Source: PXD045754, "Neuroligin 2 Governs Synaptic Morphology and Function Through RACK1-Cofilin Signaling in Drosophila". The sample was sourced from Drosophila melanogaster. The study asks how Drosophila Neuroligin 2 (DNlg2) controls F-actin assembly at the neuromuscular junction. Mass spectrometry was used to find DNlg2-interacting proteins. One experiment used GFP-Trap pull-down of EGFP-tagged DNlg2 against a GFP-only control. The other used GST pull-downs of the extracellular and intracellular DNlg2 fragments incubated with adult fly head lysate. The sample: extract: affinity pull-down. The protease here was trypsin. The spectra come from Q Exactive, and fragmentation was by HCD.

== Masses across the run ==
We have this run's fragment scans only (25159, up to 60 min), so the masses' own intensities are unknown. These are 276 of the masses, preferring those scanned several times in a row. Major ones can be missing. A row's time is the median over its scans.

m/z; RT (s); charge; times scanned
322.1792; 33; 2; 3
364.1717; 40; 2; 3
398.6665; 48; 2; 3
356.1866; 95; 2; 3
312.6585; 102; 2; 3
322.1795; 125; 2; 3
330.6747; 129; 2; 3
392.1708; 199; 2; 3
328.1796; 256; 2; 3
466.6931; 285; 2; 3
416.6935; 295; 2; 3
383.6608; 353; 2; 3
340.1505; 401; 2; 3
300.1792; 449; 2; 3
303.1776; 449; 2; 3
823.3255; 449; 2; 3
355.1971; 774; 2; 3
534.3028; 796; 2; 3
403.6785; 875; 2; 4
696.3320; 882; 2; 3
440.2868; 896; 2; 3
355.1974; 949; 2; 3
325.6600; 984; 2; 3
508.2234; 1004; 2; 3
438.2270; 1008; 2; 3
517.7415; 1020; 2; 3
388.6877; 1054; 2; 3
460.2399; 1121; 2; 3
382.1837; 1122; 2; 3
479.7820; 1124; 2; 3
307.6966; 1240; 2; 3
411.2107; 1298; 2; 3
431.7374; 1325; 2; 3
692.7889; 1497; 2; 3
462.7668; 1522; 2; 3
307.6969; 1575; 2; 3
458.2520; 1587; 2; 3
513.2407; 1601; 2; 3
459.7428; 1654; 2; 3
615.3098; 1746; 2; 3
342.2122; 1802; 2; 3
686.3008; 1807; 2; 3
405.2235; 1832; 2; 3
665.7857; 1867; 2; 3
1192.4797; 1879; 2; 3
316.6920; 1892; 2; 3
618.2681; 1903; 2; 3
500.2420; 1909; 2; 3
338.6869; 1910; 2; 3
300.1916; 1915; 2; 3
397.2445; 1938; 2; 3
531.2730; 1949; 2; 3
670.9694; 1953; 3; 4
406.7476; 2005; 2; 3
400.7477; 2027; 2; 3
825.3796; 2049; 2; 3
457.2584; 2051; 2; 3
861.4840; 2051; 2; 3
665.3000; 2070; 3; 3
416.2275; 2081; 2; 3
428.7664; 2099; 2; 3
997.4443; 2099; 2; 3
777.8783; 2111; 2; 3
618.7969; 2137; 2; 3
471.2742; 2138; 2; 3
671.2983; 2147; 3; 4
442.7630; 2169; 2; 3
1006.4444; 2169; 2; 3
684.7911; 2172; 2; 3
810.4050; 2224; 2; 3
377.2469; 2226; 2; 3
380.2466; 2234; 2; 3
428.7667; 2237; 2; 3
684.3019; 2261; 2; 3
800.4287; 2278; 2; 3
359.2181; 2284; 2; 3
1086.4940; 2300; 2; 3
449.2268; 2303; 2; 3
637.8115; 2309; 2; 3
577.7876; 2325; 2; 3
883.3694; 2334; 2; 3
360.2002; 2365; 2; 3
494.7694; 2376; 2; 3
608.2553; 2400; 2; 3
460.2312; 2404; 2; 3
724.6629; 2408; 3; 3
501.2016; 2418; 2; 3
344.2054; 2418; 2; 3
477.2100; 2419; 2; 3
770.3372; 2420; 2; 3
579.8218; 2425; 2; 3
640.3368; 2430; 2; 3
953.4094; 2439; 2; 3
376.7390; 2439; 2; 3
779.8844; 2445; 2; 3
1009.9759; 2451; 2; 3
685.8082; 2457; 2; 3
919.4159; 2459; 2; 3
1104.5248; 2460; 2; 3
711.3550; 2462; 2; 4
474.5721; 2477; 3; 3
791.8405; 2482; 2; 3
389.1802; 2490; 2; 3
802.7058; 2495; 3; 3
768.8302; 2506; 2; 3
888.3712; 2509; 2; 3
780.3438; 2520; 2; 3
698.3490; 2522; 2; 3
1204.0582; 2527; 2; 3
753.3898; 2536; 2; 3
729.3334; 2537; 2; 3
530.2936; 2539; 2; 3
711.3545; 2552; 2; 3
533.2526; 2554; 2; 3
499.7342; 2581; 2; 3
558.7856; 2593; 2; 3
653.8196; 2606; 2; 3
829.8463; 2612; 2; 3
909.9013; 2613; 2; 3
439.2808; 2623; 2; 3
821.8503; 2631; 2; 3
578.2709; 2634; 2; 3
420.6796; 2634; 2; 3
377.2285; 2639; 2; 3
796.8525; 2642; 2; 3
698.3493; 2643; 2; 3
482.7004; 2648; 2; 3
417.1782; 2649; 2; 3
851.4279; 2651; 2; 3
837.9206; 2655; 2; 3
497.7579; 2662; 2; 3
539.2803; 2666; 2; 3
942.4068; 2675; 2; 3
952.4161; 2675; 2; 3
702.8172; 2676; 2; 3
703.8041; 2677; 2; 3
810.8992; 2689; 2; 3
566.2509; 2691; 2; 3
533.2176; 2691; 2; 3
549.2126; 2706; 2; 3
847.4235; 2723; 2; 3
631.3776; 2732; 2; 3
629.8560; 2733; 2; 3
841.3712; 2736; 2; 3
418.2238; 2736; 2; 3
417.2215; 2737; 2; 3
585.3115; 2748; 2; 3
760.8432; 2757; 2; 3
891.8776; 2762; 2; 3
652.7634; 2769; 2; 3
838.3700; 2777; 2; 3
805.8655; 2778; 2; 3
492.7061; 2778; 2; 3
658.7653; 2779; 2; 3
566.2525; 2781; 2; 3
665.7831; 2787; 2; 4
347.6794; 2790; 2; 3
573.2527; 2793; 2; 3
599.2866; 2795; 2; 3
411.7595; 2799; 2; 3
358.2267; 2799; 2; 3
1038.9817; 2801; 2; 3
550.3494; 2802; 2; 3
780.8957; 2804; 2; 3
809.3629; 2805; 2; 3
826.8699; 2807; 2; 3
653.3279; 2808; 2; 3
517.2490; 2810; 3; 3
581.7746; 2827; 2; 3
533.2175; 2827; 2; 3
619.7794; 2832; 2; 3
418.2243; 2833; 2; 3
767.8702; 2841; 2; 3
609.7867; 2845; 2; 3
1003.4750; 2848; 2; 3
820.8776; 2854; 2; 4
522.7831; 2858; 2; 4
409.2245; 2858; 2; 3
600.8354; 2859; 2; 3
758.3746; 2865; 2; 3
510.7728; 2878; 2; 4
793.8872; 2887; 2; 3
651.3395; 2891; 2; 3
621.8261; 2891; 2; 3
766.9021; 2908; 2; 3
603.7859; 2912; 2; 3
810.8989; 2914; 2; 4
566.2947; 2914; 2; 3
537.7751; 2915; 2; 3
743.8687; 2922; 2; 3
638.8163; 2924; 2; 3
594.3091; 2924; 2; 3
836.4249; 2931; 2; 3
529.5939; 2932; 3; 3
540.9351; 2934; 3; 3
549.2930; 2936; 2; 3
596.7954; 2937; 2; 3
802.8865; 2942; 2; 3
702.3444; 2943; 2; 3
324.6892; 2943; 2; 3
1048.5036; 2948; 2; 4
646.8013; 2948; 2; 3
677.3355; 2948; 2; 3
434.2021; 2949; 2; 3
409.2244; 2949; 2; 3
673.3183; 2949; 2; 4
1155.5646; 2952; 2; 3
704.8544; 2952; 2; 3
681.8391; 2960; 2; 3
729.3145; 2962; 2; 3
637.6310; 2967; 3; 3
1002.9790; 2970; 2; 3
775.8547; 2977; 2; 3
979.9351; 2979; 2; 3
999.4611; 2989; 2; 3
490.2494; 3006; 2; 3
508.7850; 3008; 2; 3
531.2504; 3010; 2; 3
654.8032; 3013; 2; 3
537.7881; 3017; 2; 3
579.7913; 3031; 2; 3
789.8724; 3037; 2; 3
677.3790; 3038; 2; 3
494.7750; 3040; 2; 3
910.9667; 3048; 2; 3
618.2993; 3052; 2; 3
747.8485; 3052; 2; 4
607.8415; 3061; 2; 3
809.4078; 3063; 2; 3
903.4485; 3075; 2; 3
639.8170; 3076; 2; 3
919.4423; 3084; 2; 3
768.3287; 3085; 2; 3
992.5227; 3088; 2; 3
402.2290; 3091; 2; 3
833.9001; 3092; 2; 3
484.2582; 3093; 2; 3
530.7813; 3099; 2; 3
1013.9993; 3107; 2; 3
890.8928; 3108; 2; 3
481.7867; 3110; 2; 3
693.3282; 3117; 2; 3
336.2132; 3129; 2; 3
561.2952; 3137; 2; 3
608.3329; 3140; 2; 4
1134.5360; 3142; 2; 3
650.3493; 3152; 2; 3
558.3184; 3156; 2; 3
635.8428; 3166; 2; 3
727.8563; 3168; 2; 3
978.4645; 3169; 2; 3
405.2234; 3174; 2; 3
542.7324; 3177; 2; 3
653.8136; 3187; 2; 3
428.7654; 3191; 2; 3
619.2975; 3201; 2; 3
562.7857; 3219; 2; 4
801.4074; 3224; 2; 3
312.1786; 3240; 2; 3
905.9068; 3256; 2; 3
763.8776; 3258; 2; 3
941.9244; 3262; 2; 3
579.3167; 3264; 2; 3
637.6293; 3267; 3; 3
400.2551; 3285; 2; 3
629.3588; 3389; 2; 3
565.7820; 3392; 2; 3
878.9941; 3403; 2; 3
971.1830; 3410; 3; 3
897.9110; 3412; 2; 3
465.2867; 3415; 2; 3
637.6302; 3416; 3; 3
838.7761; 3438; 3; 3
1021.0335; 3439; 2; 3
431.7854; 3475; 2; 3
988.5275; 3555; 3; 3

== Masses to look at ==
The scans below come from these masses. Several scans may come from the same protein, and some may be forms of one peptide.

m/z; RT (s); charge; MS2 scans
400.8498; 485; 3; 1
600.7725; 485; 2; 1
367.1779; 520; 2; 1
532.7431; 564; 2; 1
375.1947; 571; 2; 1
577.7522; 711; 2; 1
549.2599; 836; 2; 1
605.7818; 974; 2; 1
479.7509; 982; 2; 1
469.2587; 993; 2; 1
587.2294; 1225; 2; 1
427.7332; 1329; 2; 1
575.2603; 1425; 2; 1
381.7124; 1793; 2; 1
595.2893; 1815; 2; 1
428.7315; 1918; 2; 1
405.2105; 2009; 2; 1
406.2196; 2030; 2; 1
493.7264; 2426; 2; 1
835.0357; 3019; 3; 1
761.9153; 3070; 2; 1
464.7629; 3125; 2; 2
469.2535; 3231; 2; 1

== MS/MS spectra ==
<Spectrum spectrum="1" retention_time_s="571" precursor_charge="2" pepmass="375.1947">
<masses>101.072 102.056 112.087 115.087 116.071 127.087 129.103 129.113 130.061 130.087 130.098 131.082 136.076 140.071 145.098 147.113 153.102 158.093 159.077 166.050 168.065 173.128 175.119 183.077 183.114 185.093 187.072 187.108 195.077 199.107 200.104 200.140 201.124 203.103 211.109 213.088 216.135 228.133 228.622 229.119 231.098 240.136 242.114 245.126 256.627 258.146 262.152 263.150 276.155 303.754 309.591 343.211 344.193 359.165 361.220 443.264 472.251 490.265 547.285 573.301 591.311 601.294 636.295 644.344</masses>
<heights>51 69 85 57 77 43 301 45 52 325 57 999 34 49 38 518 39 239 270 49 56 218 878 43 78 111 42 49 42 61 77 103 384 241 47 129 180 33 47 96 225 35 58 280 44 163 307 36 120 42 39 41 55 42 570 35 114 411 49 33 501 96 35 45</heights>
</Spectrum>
Peptide call: SATEVSR
Probability correct: 0.90
Peak assignments: imm. E at 102.056, imm. R-NH3 at 112.087, imm. R at 129.113, a2+ at 131.082, y1-NH3+ at 158.093, b2+ at 159.077, y1+ at 175.119, internal-VS at 187.108, internal-EV-CO at 201.124, internal-TE-CO at 203.103, internal-EV-H2O at 211.109, internal-TE-H2O at 213.088, internal-EV at 229.119, internal-TE at 231.098, b3-H2O+ at 242.114, y2-NH3+ at 245.126, y2+ at 262.152, y3-H2O+ at 343.211, y3-NH3+ at 344.193, y3+ at 361.220, y4-H2O+ at 472.251, y4+ at 490.265, y5-H2O+ at 573.301, y5+ at 591.311, y6-H2O+ at 644.344

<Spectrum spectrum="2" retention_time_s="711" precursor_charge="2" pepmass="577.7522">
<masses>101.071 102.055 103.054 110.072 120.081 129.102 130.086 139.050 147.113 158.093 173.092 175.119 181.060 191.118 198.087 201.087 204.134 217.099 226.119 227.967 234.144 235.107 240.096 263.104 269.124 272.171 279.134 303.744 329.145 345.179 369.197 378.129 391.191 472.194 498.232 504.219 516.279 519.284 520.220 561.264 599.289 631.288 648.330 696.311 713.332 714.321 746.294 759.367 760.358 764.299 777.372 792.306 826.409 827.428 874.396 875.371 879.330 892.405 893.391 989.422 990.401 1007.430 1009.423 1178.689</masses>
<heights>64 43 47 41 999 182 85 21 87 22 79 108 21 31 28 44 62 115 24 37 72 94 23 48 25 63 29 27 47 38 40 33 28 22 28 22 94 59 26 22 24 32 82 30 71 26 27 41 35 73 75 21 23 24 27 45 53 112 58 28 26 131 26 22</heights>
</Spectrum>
Peptide call: FDDEERESK
Probability correct: 0.99
Peak assignments: imm. E at 102.055, imm. F at 120.081, y1-H2O+ at 129.102, y1-NH3+ at 130.086, y1+ at 147.113, y2+ at 234.144, a2+ at 235.107, b2+ at 263.104, y3-H2O+ at 345.179, b3+ at 378.129, y8++ at 504.219, y4+ at 519.284, y5+ at 648.330, y6-H2O+ at 759.367, y6-NH3+ at 760.358, y6+ at 777.372, b6+ at 792.306, y7-H2O+ at 874.396, y7-NH3+ at 875.371, y7+ at 892.405, y8-H2O+ at 989.422, y8-NH3+ at 990.401, y8+ at 1007.430

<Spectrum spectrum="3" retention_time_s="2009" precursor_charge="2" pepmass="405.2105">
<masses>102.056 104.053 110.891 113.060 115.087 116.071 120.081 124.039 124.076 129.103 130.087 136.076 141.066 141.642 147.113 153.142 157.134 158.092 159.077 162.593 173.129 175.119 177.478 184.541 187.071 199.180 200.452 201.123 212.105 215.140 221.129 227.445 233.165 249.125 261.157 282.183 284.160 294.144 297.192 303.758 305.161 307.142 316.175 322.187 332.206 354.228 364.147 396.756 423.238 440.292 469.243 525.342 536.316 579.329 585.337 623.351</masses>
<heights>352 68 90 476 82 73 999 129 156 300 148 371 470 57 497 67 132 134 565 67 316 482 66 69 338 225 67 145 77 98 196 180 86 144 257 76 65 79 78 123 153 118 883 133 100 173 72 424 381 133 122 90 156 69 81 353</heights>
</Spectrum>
Peptide call: GESITFR
Probability correct: 0.90
Peak assignments: imm. E at 102.056, imm. F at 120.081, y1-NH3+ at 158.092, a2+ at 159.077, y1+ at 175.119, b2+ at 187.071, y2-NH3+ at 305.161, y2+ at 322.187, y3+ at 423.238, y4+ at 536.316, y5+ at 623.351

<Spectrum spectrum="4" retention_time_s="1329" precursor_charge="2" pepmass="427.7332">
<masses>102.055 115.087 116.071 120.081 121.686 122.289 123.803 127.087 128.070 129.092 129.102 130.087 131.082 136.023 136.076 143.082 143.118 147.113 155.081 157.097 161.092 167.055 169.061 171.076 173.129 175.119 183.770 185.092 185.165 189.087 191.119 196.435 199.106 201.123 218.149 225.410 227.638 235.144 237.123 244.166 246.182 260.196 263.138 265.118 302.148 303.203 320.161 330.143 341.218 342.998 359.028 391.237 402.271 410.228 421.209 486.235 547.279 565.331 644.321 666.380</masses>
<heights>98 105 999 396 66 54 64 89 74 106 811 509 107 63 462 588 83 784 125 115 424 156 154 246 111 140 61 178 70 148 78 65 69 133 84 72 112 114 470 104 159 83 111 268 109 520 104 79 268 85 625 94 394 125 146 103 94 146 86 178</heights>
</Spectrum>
Peptide call: STTYVGVK
Probability correct: 0.99
Peak assignments: y1-H2O+ at 129.102, y1-NH3+ at 130.087, imm. Y at 136.076, y1+ at 147.113, a2+ at 161.092, b2-H2O+ at 171.076, b2+ at 189.087, y2+ at 246.182, y3+ at 303.203, internal-YVG at 320.161, y4+ at 402.271, internal-TYVG at 421.209, y5+ at 565.331, y6+ at 666.380

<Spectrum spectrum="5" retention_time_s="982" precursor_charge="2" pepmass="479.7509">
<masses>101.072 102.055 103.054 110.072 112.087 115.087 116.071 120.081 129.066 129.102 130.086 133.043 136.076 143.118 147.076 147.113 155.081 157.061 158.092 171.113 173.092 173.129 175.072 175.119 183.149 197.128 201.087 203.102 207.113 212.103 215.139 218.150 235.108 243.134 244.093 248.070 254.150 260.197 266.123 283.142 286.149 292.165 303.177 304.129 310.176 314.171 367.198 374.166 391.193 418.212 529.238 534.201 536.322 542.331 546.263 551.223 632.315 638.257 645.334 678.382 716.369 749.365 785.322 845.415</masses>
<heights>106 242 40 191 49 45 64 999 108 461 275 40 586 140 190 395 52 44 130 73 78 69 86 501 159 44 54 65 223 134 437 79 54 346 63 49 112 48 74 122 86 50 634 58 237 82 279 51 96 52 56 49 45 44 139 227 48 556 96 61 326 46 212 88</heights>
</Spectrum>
Peptide call: LEAVQDQR
Probability correct: 0.99
Peak assignments: imm. Q at 101.072, imm. E at 102.055, imm. R-NH3 at 112.087, y1-NH3+ at 158.092, y1+ at 175.119, a2+ at 215.139, b2+ at 243.134, y2-NH3+ at 286.149, y2+ at 303.177, b3+ at 314.171, y4-NH3+ at 529.238, y4+ at 546.263, y5+ at 645.334, y6+ at 716.369, y7+ at 845.415
Probably co-isolated: SSFSC[Carbamidomethyl]TDR, charge 2, m/z 480.20; its peaks: b2+ at 175.072, y3+ at 391.193, y4+ at 551.223, y5+ at 638.257, y6+ at 785.322

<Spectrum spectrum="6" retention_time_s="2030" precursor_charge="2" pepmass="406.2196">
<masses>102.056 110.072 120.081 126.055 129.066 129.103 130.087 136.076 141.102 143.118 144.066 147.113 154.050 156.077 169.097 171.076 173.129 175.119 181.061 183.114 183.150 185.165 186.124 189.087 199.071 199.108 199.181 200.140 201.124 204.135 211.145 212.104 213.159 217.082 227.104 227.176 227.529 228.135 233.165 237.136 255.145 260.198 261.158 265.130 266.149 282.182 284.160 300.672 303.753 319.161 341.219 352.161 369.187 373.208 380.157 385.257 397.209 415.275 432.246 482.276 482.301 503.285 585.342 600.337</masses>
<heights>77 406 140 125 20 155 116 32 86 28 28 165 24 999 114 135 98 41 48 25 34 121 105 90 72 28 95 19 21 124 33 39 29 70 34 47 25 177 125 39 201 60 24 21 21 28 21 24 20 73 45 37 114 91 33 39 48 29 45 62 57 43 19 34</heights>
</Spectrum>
Peptide call: ESIINVH
Probability correct: 0.95
Peak assignments: a1+ at 102.056, imm. H at 110.072, y1+ at 156.077, internal-SI-CO at 173.129, internal-SI-H2O at 183.114, a2+ at 189.087, b2-H2O+ at 199.071, internal-II-CO at 199.181, internal-IN-CO at 200.140, internal-SI at 201.124, b2+ at 217.082, internal-II at 227.176, internal-IN at 228.135, y2-H2O+ at 237.136, y2+ at 255.145, internal-IIN at 341.219, y3-NH3+ at 352.161, y3+ at 369.187, parent-H2O++ at 397.209, y4+ at 482.276

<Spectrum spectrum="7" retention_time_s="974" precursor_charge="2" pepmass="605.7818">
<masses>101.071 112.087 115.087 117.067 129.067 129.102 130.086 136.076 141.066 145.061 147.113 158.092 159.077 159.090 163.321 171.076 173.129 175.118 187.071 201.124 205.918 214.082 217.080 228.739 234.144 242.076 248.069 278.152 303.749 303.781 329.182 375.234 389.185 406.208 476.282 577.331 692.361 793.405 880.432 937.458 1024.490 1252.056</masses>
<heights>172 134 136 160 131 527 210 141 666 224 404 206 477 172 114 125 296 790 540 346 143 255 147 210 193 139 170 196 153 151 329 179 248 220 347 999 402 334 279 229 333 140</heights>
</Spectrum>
Peptide call: ADSGSTDTTSLR
Probability correct: 0.99
Peak assignments: imm. R-NH3 at 112.087, internal-SG-CO at 117.067, internal-SG at 145.061, y1-NH3+ at 158.092, a2+ at 159.077, internal-SL-CO at 173.129, y1+ at 175.118, b2+ at 187.071, internal-SL at 201.124, internal-TD at 217.080, y3+ at 375.234, y4+ at 476.282, y5+ at 577.331, y6+ at 692.361, y7+ at 793.405, y8+ at 880.432, y9+ at 937.458, y10+ at 1024.490

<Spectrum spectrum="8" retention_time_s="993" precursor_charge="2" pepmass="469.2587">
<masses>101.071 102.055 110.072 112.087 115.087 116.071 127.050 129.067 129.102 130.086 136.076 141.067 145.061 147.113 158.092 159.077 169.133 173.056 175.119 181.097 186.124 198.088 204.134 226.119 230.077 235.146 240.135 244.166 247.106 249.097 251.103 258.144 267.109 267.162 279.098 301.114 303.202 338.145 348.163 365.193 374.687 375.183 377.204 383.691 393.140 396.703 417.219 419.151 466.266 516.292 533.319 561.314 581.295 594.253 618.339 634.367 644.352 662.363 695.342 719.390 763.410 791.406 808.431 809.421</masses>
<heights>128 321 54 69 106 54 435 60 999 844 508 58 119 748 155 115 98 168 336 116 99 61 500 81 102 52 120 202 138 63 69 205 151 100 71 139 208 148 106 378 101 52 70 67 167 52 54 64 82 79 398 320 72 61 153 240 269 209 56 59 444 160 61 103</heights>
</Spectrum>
Peptide call: [Gln->pyro-Glu]-QPRPVTEK
Probability correct: 0.95
Peak assignments: imm. Q at 101.071, imm. E at 102.055, imm. R-NH3 at 112.087, y1-H2O+ at 129.102, y1-NH3+ at 130.086, y1+ at 147.113, a2+ at 181.097, y2-H2O+ at 258.144, b3-NH3+ at 348.163, b3+ at 365.193, y3+ at 377.204, a5+ at 533.319, b5+ at 561.314, a6+ at 634.367, b6-H2O+ at 644.352, b6+ at 662.363, a7+ at 763.410, b7+ at 791.406

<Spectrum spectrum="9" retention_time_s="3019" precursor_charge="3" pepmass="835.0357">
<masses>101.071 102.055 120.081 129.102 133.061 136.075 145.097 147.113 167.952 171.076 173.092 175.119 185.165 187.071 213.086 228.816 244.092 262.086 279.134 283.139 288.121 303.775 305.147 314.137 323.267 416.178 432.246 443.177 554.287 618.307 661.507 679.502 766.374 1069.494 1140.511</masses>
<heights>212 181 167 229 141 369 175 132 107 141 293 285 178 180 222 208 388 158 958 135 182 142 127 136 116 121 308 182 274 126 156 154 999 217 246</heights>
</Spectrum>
Peptide call: not identified

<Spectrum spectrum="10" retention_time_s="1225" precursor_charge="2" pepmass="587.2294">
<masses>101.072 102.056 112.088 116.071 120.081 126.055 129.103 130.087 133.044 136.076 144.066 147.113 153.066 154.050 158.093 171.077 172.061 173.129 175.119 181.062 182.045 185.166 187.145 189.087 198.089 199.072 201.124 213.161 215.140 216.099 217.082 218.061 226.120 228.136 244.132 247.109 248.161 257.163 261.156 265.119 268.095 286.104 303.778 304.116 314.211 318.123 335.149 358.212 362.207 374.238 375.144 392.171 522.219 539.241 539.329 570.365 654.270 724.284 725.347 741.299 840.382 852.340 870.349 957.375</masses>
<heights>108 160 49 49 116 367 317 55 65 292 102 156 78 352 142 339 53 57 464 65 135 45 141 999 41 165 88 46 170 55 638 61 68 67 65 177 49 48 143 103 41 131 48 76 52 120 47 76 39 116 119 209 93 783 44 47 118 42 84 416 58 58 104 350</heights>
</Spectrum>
Peptide call: SESESDFGC[Carbamidomethyl]R
Probability correct: 0.99
Peak assignments: imm. E at 102.056, imm. R-NH3 at 112.088, imm. F at 120.081, imm. C(cam) at 133.044, y1-NH3+ at 158.093, y1+ at 175.119, a2+ at 189.087, b2-H2O+ at 199.072, b2+ at 217.082, internal-GC[Carbamidomethyl] at 218.061, b3-H2O+ at 286.104, b3+ at 304.116, y2-NH3+ at 318.123, y2+ at 335.149, y3-NH3+ at 375.144, y3+ at 392.171, y4-NH3+ at 522.219, y4+ at 539.241, y5+ at 654.270, y6-NH3+ at 724.284, y6+ at 741.299, y7-H2O+ at 852.340, y7+ at 870.349, y8+ at 957.375

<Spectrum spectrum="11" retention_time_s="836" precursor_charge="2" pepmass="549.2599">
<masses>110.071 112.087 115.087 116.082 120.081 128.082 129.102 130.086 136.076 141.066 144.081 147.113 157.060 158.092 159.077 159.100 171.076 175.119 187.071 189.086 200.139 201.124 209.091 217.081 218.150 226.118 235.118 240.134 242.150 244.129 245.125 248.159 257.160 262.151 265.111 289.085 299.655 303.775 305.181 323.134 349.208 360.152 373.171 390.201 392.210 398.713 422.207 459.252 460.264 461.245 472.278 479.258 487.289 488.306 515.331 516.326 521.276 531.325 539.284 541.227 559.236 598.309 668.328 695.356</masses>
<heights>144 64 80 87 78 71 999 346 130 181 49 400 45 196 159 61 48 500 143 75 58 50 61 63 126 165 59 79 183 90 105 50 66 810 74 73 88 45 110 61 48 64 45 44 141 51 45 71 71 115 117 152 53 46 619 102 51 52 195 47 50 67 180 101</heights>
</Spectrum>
Peptide call: ADDKEFSSAK
Probability correct: 0.99
Peak assignments: imm. F at 120.081, y1-H2O+ at 129.102, y1-NH3+ at 130.086, y1+ at 147.113, a2+ at 159.077, b2+ at 187.071, y2-H2O+ at 200.139, y2-NH3+ at 201.124, y2+ at 218.150, y3+ at 305.181, internal-DKE at 373.171, y7-NH3++ at 390.201, y4+ at 392.210, y7++ at 398.713, y5-H2O+ at 521.276, y5+ at 539.284, b5-H2O+ at 541.227, b5+ at 559.236, y6+ at 668.328

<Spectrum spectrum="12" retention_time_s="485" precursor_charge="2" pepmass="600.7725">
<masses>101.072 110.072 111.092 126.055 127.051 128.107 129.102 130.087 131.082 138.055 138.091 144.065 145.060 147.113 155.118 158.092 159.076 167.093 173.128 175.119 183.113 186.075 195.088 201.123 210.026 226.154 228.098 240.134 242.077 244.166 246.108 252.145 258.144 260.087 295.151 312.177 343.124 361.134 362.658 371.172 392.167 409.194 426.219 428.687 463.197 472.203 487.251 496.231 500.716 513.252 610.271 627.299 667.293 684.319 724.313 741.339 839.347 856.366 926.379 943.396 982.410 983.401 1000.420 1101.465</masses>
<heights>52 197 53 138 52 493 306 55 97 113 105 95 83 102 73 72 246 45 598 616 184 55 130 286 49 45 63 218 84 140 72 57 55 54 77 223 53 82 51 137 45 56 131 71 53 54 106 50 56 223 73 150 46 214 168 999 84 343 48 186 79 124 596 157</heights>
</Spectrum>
Peptide call: VTGSDGGNSNHR
Probability correct: 0.99
Peak assignments: imm. H at 110.072, internal-GS-H2O at 127.051, internal-TG-CO at 131.082, internal-GS at 145.060, y1-NH3+ at 158.092, internal-TG at 159.076, a2+ at 173.128, y1+ at 175.119, b2-H2O+ at 183.113, b2+ at 201.123, internal-TGS-H2O at 228.098, b3-H2O+ at 240.134, internal-GSD-H2O at 242.077, internal-TGS at 246.108, b3+ at 258.144, internal-GSD at 260.087, y2-NH3+ at 295.151, y2+ at 312.177, internal-TGSD at 361.134, y7-NH3++ at 362.658, y7++ at 371.172, y3-NH3+ at 409.194, y3+ at 426.219, y8++ at 428.687, y9-H2O++ at 463.197, y9++ at 472.203, y4-NH3+ at 496.231, y10++ at 500.716, y4+ at 513.252, y5-NH3+ at 610.271, y5+ at 627.299, y6-NH3+ at 667.293, y6+ at 684.319, y7-NH3+ at 724.313, y7+ at 741.339, y8-NH3+ at 839.347, y8+ at 856.366, y9-NH3+ at 926.379, y9+ at 943.396, y10-H2O+ at 982.410, y10-NH3+ at 983.401, y10+ at 1000.420, y11+ at 1101.465

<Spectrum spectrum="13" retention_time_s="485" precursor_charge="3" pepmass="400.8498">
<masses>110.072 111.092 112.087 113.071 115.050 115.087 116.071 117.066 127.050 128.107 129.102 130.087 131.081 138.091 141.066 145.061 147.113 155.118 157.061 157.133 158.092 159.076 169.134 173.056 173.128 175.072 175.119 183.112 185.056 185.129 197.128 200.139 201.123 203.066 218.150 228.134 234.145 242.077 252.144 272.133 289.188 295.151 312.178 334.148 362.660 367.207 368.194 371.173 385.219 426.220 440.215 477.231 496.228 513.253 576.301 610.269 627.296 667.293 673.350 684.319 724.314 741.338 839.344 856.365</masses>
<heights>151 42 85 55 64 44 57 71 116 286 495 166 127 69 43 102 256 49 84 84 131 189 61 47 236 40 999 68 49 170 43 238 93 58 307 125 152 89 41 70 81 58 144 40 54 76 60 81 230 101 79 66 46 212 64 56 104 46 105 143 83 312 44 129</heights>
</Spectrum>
Same neutral mass as scan 12, at another charge and at about the same time. Recurring here: that scan's y2+, y3+, y4+, y5+, y6+, y7+, y7++ and y8+.
Peptide call: VTGSDGGNSNHR
Probability correct: 0.99
Peak assignments: imm. H at 110.072, imm. R-NH3 at 112.087, internal-GG at 115.050, internal-GS-CO at 117.066, internal-GS-H2O at 127.050, internal-TG-CO at 131.081, internal-TG-H2O at 141.066, internal-GS at 145.061, y1-NH3+ at 158.092, internal-TG at 159.076, internal-DG at 173.056, a2+ at 173.128, internal-SD-CO at 175.072, y1+ at 175.119, b2-H2O+ at 183.112, internal-SD-H2O at 185.056, b2+ at 201.123, internal-SD at 203.066, y2-NH3+ at 295.151, y2+ at 312.178, y6-NH3++ at 334.148, y7-NH3++ at 362.660, y7++ at 371.173, y3+ at 426.220, y4-NH3+ at 496.228, y4+ at 513.253, y5-NH3+ at 610.269, y5+ at 627.296, y6-NH3+ at 667.293, y6+ at 684.319, y7-NH3+ at 724.314, y7+ at 741.338, y8-NH3+ at 839.344, y8+ at 856.365

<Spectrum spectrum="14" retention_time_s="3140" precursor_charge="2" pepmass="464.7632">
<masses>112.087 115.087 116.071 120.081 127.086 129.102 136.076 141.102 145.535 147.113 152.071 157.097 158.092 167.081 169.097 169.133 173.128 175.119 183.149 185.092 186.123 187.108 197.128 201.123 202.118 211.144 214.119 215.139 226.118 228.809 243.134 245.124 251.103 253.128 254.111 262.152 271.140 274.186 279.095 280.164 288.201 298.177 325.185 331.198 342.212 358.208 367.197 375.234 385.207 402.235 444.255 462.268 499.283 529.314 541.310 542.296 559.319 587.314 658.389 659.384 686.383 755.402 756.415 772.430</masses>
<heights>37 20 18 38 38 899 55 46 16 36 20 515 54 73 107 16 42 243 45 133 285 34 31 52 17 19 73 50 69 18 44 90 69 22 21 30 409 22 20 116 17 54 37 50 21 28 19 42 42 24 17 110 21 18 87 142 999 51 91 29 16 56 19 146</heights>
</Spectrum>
Peptide call: GVNVPSLSR
Probability correct: 0.99
Peak assignments: imm. R-NH3 at 112.087, a2+ at 129.102, b2+ at 157.097, y1-NH3+ at 158.092, internal-PS-H2O at 167.081, internal-VP-CO at 169.133, internal-SL-CO at 173.128, y1+ at 175.119, internal-PS at 185.092, internal-VN-CO at 186.123, internal-VP at 197.128, internal-SL at 201.123, internal-VN at 214.119, y2-NH3+ at 245.124, b3-H2O+ at 253.128, b3-NH3+ at 254.111, y2+ at 262.152, b3+ at 271.140, y5++ at 280.164, internal-PSL at 298.177, y3-NH3+ at 358.208, y3+ at 375.234, internal-PSLS at 385.207, y4-H2O+ at 444.255, y4+ at 462.268, y5-H2O+ at 541.310, y5-NH3+ at 542.296, y5+ at 559.319, y6+ at 658.389, y7-NH3+ at 755.402, y7+ at 772.430

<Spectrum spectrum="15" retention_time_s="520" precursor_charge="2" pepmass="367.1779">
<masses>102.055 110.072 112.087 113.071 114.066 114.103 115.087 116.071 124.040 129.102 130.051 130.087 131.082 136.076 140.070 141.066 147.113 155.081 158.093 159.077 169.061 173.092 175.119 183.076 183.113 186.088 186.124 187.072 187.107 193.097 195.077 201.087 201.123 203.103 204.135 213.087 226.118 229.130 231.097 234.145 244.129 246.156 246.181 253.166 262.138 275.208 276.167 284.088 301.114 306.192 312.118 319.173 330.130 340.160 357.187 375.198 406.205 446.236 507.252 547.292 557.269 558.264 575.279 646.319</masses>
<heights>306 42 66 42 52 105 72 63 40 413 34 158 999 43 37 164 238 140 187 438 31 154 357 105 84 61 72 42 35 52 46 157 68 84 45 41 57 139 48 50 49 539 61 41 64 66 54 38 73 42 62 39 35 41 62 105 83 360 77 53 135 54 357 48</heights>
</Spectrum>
Peptide call: SAEAEAR
Probability correct: 0.99
Peak assignments: imm. E at 102.055, imm. R-NH3 at 112.087, a2+ at 131.082, b2-H2O+ at 141.066, y1-NH3+ at 158.093, b2+ at 159.077, internal-AE-CO at 173.092, y1+ at 175.119, internal-AE-H2O at 183.076, internal-AE at 201.087, y2-NH3+ at 229.130, y2+ at 246.156, internal-EAE-H2O at 312.118, internal-EAE at 330.130, y3-H2O+ at 357.187, y3+ at 375.198, y4+ at 446.236, y5-H2O+ at 557.269, y5+ at 575.279, y6+ at 646.319

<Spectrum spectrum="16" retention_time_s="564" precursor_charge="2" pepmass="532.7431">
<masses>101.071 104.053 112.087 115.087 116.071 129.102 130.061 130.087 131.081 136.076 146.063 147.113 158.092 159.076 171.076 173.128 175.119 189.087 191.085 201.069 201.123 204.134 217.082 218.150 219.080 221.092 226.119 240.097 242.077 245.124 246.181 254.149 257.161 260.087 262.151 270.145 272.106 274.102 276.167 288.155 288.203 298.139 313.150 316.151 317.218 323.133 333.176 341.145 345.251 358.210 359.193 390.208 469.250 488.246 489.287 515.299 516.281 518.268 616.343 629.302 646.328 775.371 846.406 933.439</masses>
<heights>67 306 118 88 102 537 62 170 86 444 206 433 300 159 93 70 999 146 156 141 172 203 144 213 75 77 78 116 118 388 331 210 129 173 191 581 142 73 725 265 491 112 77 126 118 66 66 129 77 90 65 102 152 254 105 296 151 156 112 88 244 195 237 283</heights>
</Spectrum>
Peptide call: MSAEQQQSR
Probability correct: 0.99
Peak assignments: imm. Q at 101.071, imm. M at 104.053, imm. R-NH3 at 112.087, y1-NH3+ at 158.092, y1+ at 175.119, a2+ at 191.085, b2-H2O+ at 201.069, b2+ at 219.080, y2-NH3+ at 245.124, y2+ at 262.151, b3-H2O+ at 272.106, y3+ at 390.208, y4+ at 518.268, y5-NH3+ at 629.302, y5+ at 646.328, y6+ at 775.371, y7+ at 846.406, y8+ at 933.439

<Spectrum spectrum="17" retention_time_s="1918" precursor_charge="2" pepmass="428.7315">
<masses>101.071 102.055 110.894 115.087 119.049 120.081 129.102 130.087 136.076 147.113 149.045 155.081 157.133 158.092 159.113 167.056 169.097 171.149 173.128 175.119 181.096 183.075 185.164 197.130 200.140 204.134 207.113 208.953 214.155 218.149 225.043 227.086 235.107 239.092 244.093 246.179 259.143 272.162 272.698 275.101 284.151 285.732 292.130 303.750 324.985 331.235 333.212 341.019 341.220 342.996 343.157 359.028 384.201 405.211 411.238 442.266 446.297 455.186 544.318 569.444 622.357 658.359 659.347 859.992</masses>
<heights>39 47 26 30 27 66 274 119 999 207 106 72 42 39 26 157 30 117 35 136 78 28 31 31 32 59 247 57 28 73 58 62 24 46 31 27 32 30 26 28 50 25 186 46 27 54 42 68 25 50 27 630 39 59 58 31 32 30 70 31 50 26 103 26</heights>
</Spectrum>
Peptide call: AYYQLAK
Probability correct: 0.55
Competing matches: something else, probability 0.45
Peak assignments: imm. Q at 101.071, y1-H2O+ at 129.102, y1-NH3+ at 130.087, imm. Y at 136.076, y1+ at 147.113, y2-H2O+ at 200.140, a2+ at 207.113, y2+ at 218.149, b2+ at 235.107, y3+ at 331.235, internal-YQL at 405.211, y4-NH3+ at 442.266, y5+ at 622.357

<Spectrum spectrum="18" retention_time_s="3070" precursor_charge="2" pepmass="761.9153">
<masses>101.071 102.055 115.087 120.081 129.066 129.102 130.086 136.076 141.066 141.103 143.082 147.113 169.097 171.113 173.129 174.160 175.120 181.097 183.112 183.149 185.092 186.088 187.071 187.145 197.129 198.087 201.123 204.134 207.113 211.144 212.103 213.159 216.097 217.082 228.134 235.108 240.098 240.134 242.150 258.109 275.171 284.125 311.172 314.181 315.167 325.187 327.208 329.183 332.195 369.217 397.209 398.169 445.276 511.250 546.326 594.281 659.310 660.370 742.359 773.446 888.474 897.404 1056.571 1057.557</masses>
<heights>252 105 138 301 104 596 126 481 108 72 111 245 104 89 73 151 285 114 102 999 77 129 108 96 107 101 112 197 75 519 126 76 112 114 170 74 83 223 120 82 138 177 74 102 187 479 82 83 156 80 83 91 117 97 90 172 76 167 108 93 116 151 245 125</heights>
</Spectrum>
Peptide call: AAPINPADINTIQGK
Probability correct: 0.99
Peak assignments: imm. Q at 101.071, a2+ at 115.087, y1-H2O+ at 129.102, y1-NH3+ at 130.086, b2+ at 143.082, y1+ at 147.113, y2+ at 204.134, b3+ at 240.134, internal-PAD at 284.125, internal-INT-H2O at 311.172, y3-H2O+ at 314.181, y3-NH3+ at 315.167, internal-PIN at 325.187, internal-INT at 329.183, y3+ at 332.195, internal-PADI at 397.209, internal-NPAD at 398.169, y4+ at 445.276, internal-PADIN at 511.250, y5+ at 546.326, y6+ at 660.370, y7+ at 773.446, y8+ at 888.474, y10+ at 1056.571

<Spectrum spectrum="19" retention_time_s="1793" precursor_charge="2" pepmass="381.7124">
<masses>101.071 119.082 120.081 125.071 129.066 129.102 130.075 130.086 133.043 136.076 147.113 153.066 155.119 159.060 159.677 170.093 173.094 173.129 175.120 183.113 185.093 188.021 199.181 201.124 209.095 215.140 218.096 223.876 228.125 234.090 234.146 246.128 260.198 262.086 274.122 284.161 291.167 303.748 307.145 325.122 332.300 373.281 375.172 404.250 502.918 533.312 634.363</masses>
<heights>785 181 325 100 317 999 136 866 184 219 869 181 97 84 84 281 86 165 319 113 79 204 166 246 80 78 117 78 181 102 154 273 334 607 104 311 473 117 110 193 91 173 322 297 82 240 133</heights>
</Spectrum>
Peptide call: GATC[Carbamidomethyl]LLK
Probability correct: 0.90
Peak assignments: a2+ at 101.071, b2+ at 129.066, y1-H2O+ at 129.102, y1-NH3+ at 130.086, imm. C(cam) at 133.043, y1+ at 147.113, y2+ at 260.198, y3+ at 373.281, internal-TC[Carbamidomethyl]L at 375.172, y4+ at 533.312, y5+ at 634.363

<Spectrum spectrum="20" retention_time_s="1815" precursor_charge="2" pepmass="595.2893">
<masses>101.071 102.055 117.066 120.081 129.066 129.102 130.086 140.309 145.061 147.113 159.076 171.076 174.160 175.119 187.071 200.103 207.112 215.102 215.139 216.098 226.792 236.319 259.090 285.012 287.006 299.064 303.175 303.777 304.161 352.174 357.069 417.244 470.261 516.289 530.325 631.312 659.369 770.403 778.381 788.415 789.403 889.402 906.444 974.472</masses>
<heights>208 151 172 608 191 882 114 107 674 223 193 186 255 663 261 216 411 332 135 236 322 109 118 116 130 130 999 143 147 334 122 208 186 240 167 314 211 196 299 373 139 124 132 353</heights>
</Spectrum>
Peptide call: SGAGEEEIIER
Probability correct: 0.99
Peak assignments: imm. E at 102.055, a2+ at 117.066, b2+ at 145.061, y1+ at 175.119, b3+ at 216.098, y2+ at 304.161, y3+ at 417.244, y4+ at 530.325, y5+ at 659.369, y6-H2O+ at 770.403, y6+ at 788.415, y8+ at 974.472

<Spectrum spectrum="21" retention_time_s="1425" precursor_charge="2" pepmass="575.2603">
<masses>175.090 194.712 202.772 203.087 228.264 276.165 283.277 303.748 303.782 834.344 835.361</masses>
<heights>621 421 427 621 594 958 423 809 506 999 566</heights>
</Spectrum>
Peptide call: MAINAAC[Carbamidomethyl]NER
Probability correct: 0.60
Competing matches: something else, probability 0.40
Peak assignments: a2+ at 175.090, b2+ at 203.087, y7+ at 834.344

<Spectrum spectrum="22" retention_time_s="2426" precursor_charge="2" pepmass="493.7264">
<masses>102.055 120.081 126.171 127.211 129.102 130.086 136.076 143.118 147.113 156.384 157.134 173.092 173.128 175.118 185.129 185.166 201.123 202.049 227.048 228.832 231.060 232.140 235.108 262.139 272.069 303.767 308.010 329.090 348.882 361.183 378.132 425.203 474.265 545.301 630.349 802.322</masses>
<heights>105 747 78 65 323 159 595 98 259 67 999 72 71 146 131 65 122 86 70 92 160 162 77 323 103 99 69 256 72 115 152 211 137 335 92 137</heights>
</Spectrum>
Peptide call: ALDDFYDK
Probability correct: 0.65
Competing matches: something else, probability 0.35
Peak assignments: imm. F at 120.081, y1-H2O+ at 129.102, y1-NH3+ at 130.086, imm. Y at 136.076, y1+ at 147.113, a2+ at 157.134, b2+ at 185.129, internal-DD at 231.060, y2+ at 262.139, internal-DDF at 378.132, y3+ at 425.203, y6+ at 802.322

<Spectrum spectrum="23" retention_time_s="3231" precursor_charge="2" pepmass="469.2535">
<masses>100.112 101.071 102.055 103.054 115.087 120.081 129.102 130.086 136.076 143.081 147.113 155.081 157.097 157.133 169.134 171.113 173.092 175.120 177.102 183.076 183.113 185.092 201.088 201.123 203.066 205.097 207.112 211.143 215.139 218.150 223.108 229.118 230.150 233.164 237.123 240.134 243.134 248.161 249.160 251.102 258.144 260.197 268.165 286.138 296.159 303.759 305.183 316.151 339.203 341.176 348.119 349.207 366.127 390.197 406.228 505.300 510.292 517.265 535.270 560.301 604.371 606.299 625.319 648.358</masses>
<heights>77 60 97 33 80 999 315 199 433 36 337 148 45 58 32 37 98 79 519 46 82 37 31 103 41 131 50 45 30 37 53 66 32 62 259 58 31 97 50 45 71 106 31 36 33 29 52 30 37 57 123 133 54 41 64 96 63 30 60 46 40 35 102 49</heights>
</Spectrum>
Peptide call: GFEVGVTTK
Probability correct: 0.95
Peak assignments: imm. E at 102.055, imm. F at 120.081, y1-H2O+ at 129.102, y1-NH3+ at 130.086, y1+ at 147.113, a2+ at 177.102, b2+ at 205.097, y2-H2O+ at 230.150, internal-GVT-H2O at 240.134, y2+ at 248.161, internal-GVT at 258.144, internal-EVG at 286.138, y3+ at 349.207, y5+ at 505.300, y6+ at 604.371
Probably co-isolated: AAFLETSAK, charge 2, m/z 469.25; its peaks: b2+ at 143.081, y2+ at 218.150, y3+ at 305.183, y4+ at 406.228, y5+ at 535.270, y6+ at 648.358

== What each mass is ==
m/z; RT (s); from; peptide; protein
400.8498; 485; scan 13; VTGSDGGNSNHR; Lsd-1
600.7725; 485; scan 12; VTGSDGGNSNHR; Lsd-1
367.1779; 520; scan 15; SAEAEAR; ATPsynE
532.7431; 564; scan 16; MSAEQQQSR; Ube4B
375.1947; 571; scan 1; SATEVSR; Mecr
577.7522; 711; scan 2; FDDEERESK; Vha68-2
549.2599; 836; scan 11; ADDKEFSSAK; Ube4B
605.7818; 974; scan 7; ADSGSTDTTSLR; cert
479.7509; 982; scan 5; LEAVQDQR; Sec3
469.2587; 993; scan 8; [Gln->pyro-Glu]-QPRPVTEK; Vha68-2 (or a close relative)
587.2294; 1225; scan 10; SESESDFGC[Carbamidomethyl]R; cert
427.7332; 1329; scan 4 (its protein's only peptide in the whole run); STTYVGVK; Atox1 (rests on one peptide)
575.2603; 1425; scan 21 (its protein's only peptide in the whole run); MAINAAC[Carbamidomethyl]NER (uncertain); Uba5, if the peptide is right (rests on one peptide)
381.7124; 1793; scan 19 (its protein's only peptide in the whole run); GATC[Carbamidomethyl]LLK; Obp99a (rests on one peptide)
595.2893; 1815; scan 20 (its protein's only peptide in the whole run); SGAGEEEIIER; LD21924p (Q9VW10) (rests on one peptide)
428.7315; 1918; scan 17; AYYQLAK (uncertain); -
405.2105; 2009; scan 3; GESITFR; cert
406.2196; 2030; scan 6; ESIINVH; Adss
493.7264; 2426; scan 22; ALDDFYDK (uncertain); Vha68-2, if the peptide is right
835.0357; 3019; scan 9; no label; -
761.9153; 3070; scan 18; AAPINPADINTIQGK; Mecr
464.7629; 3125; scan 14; GVNVPSLSR; Vha68-2
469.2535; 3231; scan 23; GFEVGVTTK; Adss

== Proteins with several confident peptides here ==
- Scans 1 and 18: 2 peptides of Enoyl-[acyl-carrier-protein] reductase, mitochondrial (Mecr, Q9V6U9). These scans cover residues 59-73 and 247-253 of its 357 residues.
- Scans 2, 8 and 14: 3 peptides of V-type proton ATPase catalytic subunit A isoform 2 (Vha68-2, Q27331). These scans cover residues 7-15, 119-127 and 210-217 of its 614 residues. 1 of the peptides could also come from a close relative. Scan 22 may belong here too.
- Scans 3, 7 and 10: 3 peptides of Ceramide transfer protein (cert, Q9Y128). These scans cover residues 73-82, 134-145 and 225-231 of its 601 residues.
- Scans 6 and 23: 2 peptides of Adenylosuccinate synthetase (Adss, Q9Y0Y2). These scans cover residues 315-323 and 441-447 of its 447 residues.
- Scans 11 and 16: 2 peptides of Ubiquitin conjugation factor E4 B (Ube4B, Q9VK44). These scans cover residues 274-283 and 977-985 of its 1217 residues.